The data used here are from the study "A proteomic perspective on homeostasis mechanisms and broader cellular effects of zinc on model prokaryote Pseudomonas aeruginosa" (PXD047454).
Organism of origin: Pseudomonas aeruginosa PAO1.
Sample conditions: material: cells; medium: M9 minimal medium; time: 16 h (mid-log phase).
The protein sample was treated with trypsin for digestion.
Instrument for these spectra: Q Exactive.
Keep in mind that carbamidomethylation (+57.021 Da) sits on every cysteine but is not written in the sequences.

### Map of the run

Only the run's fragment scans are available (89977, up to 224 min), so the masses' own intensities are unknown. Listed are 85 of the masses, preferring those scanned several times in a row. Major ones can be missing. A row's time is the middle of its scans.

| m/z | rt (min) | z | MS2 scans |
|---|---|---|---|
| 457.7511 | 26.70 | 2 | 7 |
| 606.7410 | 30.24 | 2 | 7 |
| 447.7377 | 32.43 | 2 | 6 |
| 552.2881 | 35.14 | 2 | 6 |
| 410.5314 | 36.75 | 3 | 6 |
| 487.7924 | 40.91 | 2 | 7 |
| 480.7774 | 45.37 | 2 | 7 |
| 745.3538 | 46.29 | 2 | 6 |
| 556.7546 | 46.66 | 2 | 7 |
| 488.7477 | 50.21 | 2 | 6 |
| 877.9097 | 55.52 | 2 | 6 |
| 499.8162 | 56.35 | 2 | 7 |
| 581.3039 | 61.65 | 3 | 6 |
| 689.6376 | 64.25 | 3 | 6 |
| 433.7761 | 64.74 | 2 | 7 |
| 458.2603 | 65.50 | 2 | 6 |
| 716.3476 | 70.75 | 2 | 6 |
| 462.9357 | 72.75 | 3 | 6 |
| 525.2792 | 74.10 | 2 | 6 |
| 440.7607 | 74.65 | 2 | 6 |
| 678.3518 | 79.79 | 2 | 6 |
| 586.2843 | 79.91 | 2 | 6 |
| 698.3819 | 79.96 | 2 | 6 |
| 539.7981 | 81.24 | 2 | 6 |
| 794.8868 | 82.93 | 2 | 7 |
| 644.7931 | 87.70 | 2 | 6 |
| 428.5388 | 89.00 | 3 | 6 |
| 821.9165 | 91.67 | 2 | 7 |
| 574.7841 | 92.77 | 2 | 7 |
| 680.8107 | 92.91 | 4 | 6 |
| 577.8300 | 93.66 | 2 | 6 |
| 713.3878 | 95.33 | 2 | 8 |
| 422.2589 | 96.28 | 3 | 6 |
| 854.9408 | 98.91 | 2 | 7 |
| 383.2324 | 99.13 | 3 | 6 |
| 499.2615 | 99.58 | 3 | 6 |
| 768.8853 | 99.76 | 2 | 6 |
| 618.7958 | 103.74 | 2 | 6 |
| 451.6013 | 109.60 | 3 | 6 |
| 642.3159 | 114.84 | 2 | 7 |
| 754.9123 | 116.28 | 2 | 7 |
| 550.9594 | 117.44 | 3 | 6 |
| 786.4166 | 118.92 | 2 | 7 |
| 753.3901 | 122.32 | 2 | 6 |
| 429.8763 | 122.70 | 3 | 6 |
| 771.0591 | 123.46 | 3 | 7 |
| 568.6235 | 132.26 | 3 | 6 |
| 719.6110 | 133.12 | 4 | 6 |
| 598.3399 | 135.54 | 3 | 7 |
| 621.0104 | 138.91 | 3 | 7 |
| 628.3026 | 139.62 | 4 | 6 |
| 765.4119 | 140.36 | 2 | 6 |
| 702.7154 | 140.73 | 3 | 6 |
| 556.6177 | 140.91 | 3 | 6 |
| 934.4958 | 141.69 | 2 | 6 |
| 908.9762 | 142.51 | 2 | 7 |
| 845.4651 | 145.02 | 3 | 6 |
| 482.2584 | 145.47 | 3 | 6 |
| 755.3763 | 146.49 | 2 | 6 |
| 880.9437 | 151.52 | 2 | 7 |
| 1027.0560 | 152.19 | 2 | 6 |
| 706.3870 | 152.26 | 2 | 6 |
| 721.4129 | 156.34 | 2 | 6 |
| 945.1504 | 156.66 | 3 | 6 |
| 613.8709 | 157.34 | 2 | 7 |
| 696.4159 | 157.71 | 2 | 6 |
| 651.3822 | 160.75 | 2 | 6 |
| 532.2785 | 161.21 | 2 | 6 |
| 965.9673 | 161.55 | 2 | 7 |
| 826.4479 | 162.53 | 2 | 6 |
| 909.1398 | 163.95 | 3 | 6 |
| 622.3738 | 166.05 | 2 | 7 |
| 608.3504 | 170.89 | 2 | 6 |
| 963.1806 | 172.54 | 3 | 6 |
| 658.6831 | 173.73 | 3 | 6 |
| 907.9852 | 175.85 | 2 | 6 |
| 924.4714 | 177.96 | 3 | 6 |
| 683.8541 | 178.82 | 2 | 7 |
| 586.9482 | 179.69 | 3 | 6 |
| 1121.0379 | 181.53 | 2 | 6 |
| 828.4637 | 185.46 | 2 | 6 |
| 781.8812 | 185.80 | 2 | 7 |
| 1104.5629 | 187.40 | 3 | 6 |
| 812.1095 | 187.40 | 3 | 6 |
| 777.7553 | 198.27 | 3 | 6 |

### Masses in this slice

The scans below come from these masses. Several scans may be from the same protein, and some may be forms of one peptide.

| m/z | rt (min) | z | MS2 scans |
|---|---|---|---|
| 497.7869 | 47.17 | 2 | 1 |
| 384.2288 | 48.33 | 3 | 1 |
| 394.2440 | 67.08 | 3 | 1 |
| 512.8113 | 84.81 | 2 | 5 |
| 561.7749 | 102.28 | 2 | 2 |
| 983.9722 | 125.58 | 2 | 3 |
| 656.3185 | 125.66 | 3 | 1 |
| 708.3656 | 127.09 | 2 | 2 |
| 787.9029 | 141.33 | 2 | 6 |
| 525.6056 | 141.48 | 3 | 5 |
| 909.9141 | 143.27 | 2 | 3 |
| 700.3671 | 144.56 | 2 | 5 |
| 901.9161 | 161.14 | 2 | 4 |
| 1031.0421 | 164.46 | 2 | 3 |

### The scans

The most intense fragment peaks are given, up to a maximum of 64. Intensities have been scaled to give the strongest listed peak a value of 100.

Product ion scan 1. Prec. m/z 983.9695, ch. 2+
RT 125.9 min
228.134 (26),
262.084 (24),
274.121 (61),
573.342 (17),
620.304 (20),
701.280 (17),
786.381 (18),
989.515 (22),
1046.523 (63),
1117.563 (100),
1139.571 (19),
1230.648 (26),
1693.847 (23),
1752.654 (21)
Candidate peptides:
1. ICCTTTIAGGQAICEALK [90%]
From: Carbamoyl phosphate synthase large chain (carB, P38100)
Ions assigned:
int. CT 262.084
b2 274.121
y5 620.304
y9 989.515
y10 1046.523
y11 1117.563
y12 1230.648
y16 1693.847

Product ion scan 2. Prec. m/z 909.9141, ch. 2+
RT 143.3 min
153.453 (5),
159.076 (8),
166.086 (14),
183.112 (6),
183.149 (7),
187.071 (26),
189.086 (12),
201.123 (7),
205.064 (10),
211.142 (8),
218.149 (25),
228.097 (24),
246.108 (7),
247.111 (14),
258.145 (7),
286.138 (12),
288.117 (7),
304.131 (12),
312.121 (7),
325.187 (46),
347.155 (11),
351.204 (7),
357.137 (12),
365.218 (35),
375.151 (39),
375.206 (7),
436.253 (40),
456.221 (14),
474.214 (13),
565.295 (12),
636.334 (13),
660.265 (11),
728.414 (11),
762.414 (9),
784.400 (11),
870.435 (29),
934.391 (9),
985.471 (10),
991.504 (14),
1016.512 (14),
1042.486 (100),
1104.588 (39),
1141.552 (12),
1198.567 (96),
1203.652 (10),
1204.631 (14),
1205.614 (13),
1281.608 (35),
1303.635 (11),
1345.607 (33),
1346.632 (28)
Candidate peptides:
1. STGEVM(ox)GVGDSFAEAFAK [99%]
From: Carbamoyl phosphate synthase large chain (carB, P38100)
Ions assigned:
int. TG 159.076
int. GE 187.071
b2 189.086
y2-NH3 201.123
int. M(ox)G 205.064
y2 218.149
b3-H2O 228.097
b3 246.108
int. VM(ox) 247.111
int. GEV 286.138
int. TGE 288.117
int. VM(ox)G 304.131
a4 347.155
b4-H2O 357.137
y3 365.218
b4 375.151
y4 436.253
b5 474.214
y5 565.295
y6 636.334
b7-H2O 660.265
y8 870.435
y9 985.471
y10 1042.486
y11 1141.552
y12 1198.567
y13-CH4SO 1281.608
y13 1345.607

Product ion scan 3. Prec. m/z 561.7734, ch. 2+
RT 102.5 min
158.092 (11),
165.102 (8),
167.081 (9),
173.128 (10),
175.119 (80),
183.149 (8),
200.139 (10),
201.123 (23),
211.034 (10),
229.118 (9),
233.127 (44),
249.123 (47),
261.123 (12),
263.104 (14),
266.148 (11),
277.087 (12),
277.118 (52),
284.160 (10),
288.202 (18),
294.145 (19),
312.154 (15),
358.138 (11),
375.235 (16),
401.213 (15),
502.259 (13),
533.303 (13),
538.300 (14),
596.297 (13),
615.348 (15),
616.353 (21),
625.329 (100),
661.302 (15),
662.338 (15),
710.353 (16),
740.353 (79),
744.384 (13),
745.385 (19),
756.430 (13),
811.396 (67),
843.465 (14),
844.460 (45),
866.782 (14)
Candidate peptides:
1. (pyro)-QSIADSYSIR [99%]
From: Carbamoyl phosphate synthase large chain (carB, P38100)
Ions assigned:
y1-NH3 158.092
int. SI-CO 173.128
y1 175.119
int. SI 201.123
a3 284.160
y2 288.202
b3-H2O 294.145
b3 312.154
y3 375.235
y4 538.300
y5 625.329
y6 740.353
y7 811.396

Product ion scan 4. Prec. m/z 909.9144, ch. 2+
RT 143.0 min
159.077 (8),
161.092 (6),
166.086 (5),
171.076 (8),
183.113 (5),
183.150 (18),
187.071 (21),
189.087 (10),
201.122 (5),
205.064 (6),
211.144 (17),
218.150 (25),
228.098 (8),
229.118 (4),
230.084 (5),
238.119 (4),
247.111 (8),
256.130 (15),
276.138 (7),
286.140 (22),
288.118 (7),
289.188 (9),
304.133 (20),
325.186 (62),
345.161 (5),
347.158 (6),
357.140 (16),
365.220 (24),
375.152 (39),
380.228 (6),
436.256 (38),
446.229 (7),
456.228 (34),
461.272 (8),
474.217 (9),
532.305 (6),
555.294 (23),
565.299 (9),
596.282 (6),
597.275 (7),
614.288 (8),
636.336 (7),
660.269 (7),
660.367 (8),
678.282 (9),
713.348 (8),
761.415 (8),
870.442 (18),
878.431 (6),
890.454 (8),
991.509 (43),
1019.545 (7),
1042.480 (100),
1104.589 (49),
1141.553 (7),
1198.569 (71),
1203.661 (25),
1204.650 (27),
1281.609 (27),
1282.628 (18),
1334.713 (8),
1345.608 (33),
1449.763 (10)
Same precursor as scan 2 and at about the same time. Shared peaks include that scan's y4, y5, y6, y8, y10, y11, y12 and y13.
Candidate peptides:
1. STGEVM(ox)GVGDSFAEAFAK [99%]
From: Carbamoyl phosphate synthase large chain (carB, P38100)
Ions assigned:
a2 161.092
b2-H2O 171.076
int. GE 187.071
b2 189.087
y2-NH3 201.122
int. M(ox)G 205.064
y2 218.150
b3-H2O 228.098
int. EV 229.118
int. VM(ox) 247.111
int. GEV 286.140
int. TGE 288.118
int. VM(ox)G 304.133
a4 347.158
b4-H2O 357.140
y3 365.220
b4 375.152
y4 436.256
b5 474.217
y5 565.299
y6 636.336
b7-H2O 660.269
b7 678.282
b8-CH4SO 713.348
y8 870.442
y10 1042.480
y11 1141.553
y12 1198.569
y13-CH4SO 1281.609
y13 1345.608
Further peaks fit a co-eluting peptide: SAPLNMVITETGAATAAAK, 2+, precursor 908.98. Ions: b2 159.077, b3 256.130, y3 289.188, y5 461.272, y8 660.367, y9 761.415, y10 890.454, y11 991.509, y12 1104.589, y13 1203.661

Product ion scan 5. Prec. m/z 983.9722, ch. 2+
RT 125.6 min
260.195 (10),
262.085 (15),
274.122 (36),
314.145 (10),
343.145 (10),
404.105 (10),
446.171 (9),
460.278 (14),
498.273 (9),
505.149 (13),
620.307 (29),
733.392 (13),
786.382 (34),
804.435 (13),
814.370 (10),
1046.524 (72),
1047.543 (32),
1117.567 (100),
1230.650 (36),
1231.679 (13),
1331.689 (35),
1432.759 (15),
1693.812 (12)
Same precursor as scan 1 and at about the same time. Shared peaks include that scan's b2, y5, y10, y11, y12 and y16.
Candidate peptides:
1. ICCTTTIAGGQAICEALK [99%]
From: Carbamoyl phosphate synthase large chain (carB, P38100)
Ions assigned:
y2 260.195
int. CT 262.085
b2 274.122
int. AGGQ 314.145
y4 460.278
y5 620.307
y6 733.392
y7 804.435
y10 1046.524
y11 1117.567
y12 1230.650
y13 1331.689
y14 1432.759
y16 1693.812

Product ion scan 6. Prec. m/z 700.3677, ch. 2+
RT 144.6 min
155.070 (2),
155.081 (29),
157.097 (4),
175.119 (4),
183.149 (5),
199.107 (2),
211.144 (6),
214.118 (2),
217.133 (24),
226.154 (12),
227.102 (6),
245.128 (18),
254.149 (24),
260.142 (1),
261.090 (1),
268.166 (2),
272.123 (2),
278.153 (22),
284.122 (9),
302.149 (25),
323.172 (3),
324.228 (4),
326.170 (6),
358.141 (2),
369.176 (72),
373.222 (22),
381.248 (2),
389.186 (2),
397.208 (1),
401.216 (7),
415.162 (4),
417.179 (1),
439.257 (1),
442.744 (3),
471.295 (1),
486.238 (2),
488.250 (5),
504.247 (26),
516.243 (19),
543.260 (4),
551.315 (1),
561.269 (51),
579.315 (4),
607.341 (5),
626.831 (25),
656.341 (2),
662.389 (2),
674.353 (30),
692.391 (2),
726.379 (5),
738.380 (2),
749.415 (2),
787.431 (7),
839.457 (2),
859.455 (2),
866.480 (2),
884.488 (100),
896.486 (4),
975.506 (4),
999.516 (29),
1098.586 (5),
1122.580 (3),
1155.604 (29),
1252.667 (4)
Candidate peptides:
1. FPGVDPILGPEMK [99%]
From: Carbamoyl phosphate synthase large chain (carB, P38100)
Ions assigned:
int. PG 155.081
int. GV 157.097
int. PI-CO 183.149
int. PE-CO 199.107
int. PI 211.144
a2 217.133
int. PE 227.102
b2 245.128
int. PGV 254.149
y2-H2O 260.142
int. EM 261.090
int. LGP 268.166
int. GVD 272.123
y2 278.153
int. GPE 284.122
b3 302.149
int. PIL 324.228
int. DPI 326.170
int. PEM 358.141
int. PGVD 369.176
a4 373.222
int. PILG 381.248
y3-H2O 389.186
int. LGPE 397.208
b4 401.216
int. GPEM 415.162
int. DPIL 439.257
y8^2+ 442.744
y4-H2O 486.238
a5 488.250
y4 504.247
b5 516.243
y5-H2O 543.260
y5 561.269
int. PGVDPI 579.315
int. PILGPE 607.341
y12^2+ 626.831
y6-H2O 656.341
y6 674.353
b7 726.379
y7 787.431
b8 839.457
y8-H2O 866.480
y8 884.488
b9 896.486
y9 999.516
y10 1098.586
b11 1122.580
y11 1155.604
y12 1252.667

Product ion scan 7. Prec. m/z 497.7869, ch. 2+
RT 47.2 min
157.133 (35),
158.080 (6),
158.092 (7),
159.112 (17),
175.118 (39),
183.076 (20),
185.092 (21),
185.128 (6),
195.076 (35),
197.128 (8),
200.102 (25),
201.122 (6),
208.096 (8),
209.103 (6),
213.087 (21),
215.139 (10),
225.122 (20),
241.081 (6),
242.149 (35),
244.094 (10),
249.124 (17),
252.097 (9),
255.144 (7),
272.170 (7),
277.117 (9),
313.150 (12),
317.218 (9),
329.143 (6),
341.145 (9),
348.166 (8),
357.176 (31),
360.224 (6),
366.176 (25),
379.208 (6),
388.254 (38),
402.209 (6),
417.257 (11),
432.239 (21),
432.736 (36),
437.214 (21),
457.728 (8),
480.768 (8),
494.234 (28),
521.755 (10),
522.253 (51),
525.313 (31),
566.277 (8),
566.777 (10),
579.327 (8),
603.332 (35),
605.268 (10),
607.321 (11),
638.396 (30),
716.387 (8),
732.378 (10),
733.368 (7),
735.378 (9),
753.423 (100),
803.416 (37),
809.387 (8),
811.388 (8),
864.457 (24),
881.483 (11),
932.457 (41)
Candidate peptides:
1. LQDLHAGIK [99%]
From: Carbamoyl phosphate synthase large chain (carB, P38100)
Ions assigned:
b2-NH3 225.122
b2 242.149
y3 317.218
b3 357.176
int. DLH 366.176
int. LHAG 379.208
y4 388.254
y8-H2O^2+ 432.239
int. DLHA 437.214
int. QDLH 494.234
y5 525.313
a5 579.327
b5 607.321
y6 638.396
b7 735.378
y7 753.423
y8-NH3 864.457
y8 881.483
Further peaks fit a co-eluting peptide: ETGAAQEAEWNKR, 3+, precursor 497.24. Ions: y1 175.118, y3 417.257, y4 603.332, y5 732.378, y6 803.416, y7 932.457

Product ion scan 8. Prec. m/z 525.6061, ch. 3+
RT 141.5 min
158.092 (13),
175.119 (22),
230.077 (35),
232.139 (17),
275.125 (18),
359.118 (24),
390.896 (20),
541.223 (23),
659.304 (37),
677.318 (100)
Candidate peptides:
1. NDEVTLIINTTEGR [90%]
From: Carbamoyl phosphate synthase large chain (carB, P38100)
Ions assigned:
y1-NH3 158.092
y1 175.119
b2 230.077
y2 232.139
b3 359.118
b5-H2O 541.223
y6-H2O 659.304
y6 677.318

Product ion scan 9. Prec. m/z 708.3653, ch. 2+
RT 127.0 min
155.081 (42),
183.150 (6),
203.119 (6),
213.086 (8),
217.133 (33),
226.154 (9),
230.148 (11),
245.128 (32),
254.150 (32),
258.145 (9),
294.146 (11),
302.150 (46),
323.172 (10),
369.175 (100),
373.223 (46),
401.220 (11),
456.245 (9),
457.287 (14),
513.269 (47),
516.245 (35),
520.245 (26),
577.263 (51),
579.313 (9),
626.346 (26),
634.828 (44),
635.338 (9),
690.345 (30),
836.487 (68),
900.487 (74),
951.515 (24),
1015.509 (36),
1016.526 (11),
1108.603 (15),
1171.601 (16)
Compared with scan 6, this peptide measures about 16.00 Da heavier. Recurring here: scan 6's b2, b3, b4 and b5. Moved by the same mass: scan 6's y2 to 294.146, y4 to 520.245, y5 to 577.263, y6 to 690.345, y8 to 900.487.
Candidate peptides:
1. FPGVDPILGPEM(ox)K [99%]
From: Carbamoyl phosphate synthase large chain (carB, P38100)
Ions assigned:
int. PG 155.081
int. DP 213.086
a2 217.133
y2-CH4SO 230.148
b2 245.128
int. PGV 254.150
y2 294.146
b3 302.150
int. PGVD 369.175
a4 373.223
b4 401.220
y4-CH4SO 456.245
y5-CH4SO 513.269
b5 516.245
y4 520.245
y5 577.263
int. PGVDPI 579.313
y6-CH4SO 626.346
y12^2+ 634.828
y6 690.345
y8-CH4SO 836.487
y8 900.487
y9-CH4SO 951.515
y9 1015.509
y11 1171.601

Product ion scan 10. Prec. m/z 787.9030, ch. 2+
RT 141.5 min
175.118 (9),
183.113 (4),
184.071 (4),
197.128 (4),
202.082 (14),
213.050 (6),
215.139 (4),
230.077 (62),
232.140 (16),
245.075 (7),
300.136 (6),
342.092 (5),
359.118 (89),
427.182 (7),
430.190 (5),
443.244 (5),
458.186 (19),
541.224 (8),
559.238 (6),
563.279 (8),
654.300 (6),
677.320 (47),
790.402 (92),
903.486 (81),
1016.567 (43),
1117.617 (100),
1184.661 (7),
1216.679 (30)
The same neutral mass as scan 8, at another charge and at about the same time. Recurring here: scan 8's b2, b3, y1, y2 and y6.
Candidate peptides:
1. NDEVTLIINTTEGR [99%]
From: Carbamoyl phosphate synthase large chain (carB, P38100)
Ions assigned:
y1 175.118
int. TL-H2O 197.128
a2 202.082
b2-NH3 213.050
int. TL 215.139
b2 230.077
y2 232.140
int. DE 245.075
b3-NH3 342.092
b3 359.118
a4 430.190
y8-H2O^2+ 443.244
b4 458.186
b5-H2O 541.224
b5 559.238
y5 563.279
b6-H2O 654.300
y6 677.320
y7 790.402
y8 903.486
y9 1016.567
y10 1117.617
y11 1216.679

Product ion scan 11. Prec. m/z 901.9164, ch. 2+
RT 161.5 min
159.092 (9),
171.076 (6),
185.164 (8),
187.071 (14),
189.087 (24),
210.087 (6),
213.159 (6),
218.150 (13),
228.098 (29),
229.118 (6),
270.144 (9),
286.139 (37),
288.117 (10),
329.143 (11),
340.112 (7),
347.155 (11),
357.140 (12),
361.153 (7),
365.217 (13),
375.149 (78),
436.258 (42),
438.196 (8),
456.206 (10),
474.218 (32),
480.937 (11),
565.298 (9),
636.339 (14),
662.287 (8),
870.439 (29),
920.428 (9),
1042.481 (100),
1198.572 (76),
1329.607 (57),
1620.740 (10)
Against scan 2, the neutral mass is about 16.00 Da lighter. Shared peaks include that scan's y2, y3, y4, y5, y6, y8, y10 and y12. Moved by the same mass: scan 2's y13 to 1329.607.
Candidate peptides:
1. STGEVMGVGDSFAEAFAK [99%]
From: Carbamoyl phosphate synthase large chain (carB, P38100)
Ions assigned:
b2-H2O 171.076
int. GE 187.071
b2 189.087
y2 218.150
b3-H2O 228.098
int. EV 229.118
int. GEV 286.139
int. TGE 288.117
int. GVGD 329.143
a4 347.155
b4-H2O 357.140
y3 365.217
b4 375.149
y4 436.258
b5-H2O 456.206
b5 474.218
y5 565.298
y6 636.339
b7 662.287
y8 870.439
y10 1042.481
y12 1198.572
y13 1329.607

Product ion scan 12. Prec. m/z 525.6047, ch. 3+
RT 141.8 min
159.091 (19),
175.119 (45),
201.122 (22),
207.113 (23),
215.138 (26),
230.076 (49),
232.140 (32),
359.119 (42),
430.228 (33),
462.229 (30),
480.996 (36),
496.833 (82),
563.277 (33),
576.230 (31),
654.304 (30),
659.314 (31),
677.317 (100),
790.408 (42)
Same neutral mass as scan 10, in a different charge state and at about the same time. Shared peaks include scan 10's b2, b3, y1, y2, y5, y6 and y7.
Candidate peptides:
1. NDEVTLIINTTEGR [99%]
From: Carbamoyl phosphate synthase large chain (carB, P38100)
Ions assigned:
y1 175.119
int. VT 201.122
int. TL 215.138
b2 230.076
y2 232.140
b3 359.119
int. INTT 430.228
y4 462.229
y5 563.277
b6-H2O 654.304
y6-H2O 659.314
y6 677.317
y7 790.408

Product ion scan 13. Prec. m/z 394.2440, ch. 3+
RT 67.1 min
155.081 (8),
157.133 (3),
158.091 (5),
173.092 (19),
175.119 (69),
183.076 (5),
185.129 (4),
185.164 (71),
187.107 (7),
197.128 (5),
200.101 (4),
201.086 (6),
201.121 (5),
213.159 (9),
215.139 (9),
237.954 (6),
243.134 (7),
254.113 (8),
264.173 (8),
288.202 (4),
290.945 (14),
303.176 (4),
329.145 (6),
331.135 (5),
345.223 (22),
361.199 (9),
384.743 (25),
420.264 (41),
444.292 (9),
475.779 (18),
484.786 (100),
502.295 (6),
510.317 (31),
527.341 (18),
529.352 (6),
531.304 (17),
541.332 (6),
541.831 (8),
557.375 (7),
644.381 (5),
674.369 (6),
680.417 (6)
Candidate peptides:
1. VIEAAGLPVRR [99%]
From: Carbamoyl phosphate synthase large chain (carB, P38100)
Ions assigned:
y1-NH3 158.091
int. EA-CO 173.092
y1 175.119
int. EA-H2O 183.076
a2 185.164
int. PV 197.128
int. AAG 200.101
int. EA 201.086
b2 213.159
int. IE-CO 215.139
int. IE 243.134
y4^2+ 264.173
int. EAAG 329.145
y7^2+ 384.743
y8^2+ 420.264
y9-H2O^2+ 475.779
y9^2+ 484.786
y4-NH3 510.317
y4 527.341
y10^2+ 541.332
y10^2+ M+1 541.831
y6-NH3 680.417

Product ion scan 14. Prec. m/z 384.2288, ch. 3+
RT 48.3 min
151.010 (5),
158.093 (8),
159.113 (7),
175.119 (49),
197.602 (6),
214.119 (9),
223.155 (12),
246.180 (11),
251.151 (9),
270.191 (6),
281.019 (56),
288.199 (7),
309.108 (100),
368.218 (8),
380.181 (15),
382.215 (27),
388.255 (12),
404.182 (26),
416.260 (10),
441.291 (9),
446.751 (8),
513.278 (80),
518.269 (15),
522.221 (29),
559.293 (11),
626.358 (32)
Candidate peptides:
1. RLQDLHAGIK [98%]
From: Carbamoyl phosphate synthase large chain (carB, P38100)
Ions assigned:
y3^2+ 159.113
b2 270.191
b6^2+ 382.215
y4 388.255
b4 513.278
b5 626.358

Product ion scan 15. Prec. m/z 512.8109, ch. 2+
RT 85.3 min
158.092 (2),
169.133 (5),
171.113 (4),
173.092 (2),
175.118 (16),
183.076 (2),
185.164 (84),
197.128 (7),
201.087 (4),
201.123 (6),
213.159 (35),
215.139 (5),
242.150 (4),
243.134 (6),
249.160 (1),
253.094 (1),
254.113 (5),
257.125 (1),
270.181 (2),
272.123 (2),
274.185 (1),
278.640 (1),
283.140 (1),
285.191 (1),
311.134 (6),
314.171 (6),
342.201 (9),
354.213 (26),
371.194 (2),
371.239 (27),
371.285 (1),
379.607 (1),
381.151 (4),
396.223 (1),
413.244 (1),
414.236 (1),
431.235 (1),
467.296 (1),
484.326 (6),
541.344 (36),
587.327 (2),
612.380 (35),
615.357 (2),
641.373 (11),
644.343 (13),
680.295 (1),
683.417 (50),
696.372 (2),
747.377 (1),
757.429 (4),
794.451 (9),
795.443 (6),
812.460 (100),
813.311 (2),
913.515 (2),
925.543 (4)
Relative to scan 13, this peptide measures about 156.10 Da lighter. Recurring here: scan 13's b2 and y1. Shifted by that mass: scan 13's y4 to 371.239 (y3 here).
Candidate peptides:
1. VIEAAGLPVR [99%]
From: Carbamoyl phosphate synthase large chain (carB, P38100)
Ions assigned:
y1-NH3 158.092
int. PV-CO 169.133
int. GL 171.113
int. EA-CO 173.092
y1 175.118
int. EA-H2O 183.076
a2 185.164
int. PV 197.128
int. EA 201.087
b2 213.159
int. IE-CO 215.139
int. AGL 242.150
int. IE 243.134
int. EAA-H2O 254.113
int. EAA 272.123
y2 274.185
int. IEA 314.171
b3 342.201
y3-NH3 354.213
y3 371.239
y4-NH3 467.296
y4 484.326
y5 541.344
y6 612.380
y7 683.417
y8-H2O 794.451
y8 812.460
y9 925.543

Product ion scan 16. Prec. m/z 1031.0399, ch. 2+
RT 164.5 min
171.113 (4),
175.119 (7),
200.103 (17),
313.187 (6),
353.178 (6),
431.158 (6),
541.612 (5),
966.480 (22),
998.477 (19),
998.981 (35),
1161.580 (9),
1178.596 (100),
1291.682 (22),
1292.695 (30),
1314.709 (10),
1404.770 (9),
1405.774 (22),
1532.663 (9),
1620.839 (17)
Candidate peptides:
1. AQLGASEILPTAGCAFISVR [90%]
From: Carbamoyl phosphate synthase large chain (carB, P38100)
Ions assigned:
int. LG 171.113
y1 175.119
b2 200.103
b3 313.187
b4-NH3 353.178
y11-NH3 1161.580
y11 1178.596
y12 1291.682
y12 M+1 1292.695
y13 1404.770
y15 1620.839

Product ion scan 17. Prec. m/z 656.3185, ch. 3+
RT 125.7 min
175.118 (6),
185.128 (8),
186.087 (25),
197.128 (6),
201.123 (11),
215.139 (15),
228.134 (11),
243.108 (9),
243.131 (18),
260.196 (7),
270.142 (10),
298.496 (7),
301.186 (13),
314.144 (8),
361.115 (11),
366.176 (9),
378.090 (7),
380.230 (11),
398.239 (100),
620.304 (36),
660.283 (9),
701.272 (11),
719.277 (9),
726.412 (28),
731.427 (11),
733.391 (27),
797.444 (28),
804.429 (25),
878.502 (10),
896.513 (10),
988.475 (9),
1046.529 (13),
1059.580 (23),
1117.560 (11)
The same neutral mass as scan 5, in a different charge state and at about the same time. Recurring here: that scan's y2, y5, y6, y7, y10 and y11.
Candidate peptides:
1. ICCTTTIAGGQAICEALK [90%]
From: Carbamoyl phosphate synthase large chain (carB, P38100)
Ions assigned:
int. AGG 186.087
int. GGQ 243.108
y2 260.196
int. AGGQ 314.144
int. CEA 361.115
y5 620.304
b6-H2O 719.277
y6 733.391
y7 804.429
y10 1046.529
y11 1117.560

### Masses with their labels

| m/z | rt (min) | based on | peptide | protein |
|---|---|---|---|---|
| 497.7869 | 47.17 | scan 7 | LQDLHAGIK | carB |
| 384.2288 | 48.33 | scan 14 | RLQDLHAGIK | carB |
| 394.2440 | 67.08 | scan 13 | VIEAAGLPVRR | carB |
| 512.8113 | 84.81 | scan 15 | VIEAAGLPVR | carB |
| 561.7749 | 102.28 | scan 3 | (pyro)-QSIADSYSIR | carB |
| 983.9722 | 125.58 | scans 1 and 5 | ICCTTTIAGGQAICEALK | carB |
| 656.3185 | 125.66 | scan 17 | ICCTTTIAGGQAICEALK | carB |
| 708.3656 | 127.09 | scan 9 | FPGVDPILGPEM(ox)K | carB |
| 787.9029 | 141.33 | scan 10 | NDEVTLIINTTEGR | carB |
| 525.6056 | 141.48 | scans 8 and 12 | NDEVTLIINTTEGR | carB |
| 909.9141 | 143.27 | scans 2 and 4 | STGEVM(ox)GVGDSFAEAFAK | carB |
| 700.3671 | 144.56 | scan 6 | FPGVDPILGPEMK | carB |
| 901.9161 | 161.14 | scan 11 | STGEVMGVGDSFAEAFAK | carB |
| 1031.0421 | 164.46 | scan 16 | AQLGASEILPTAGCAFISVR | carB |

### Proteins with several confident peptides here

- Scans 1, 2, 3, 4, 5, 6, 7, 8, 9, 10, 11, 12, 13, 14, 15, 16 and 17: 10 peptides of Carbamoyl phosphate synthase large chain (carB, P38100). These scans cover residues 899-949, 979-989, 1006-1029, 1037-1054 and 1063-1072 of its 1073 residues.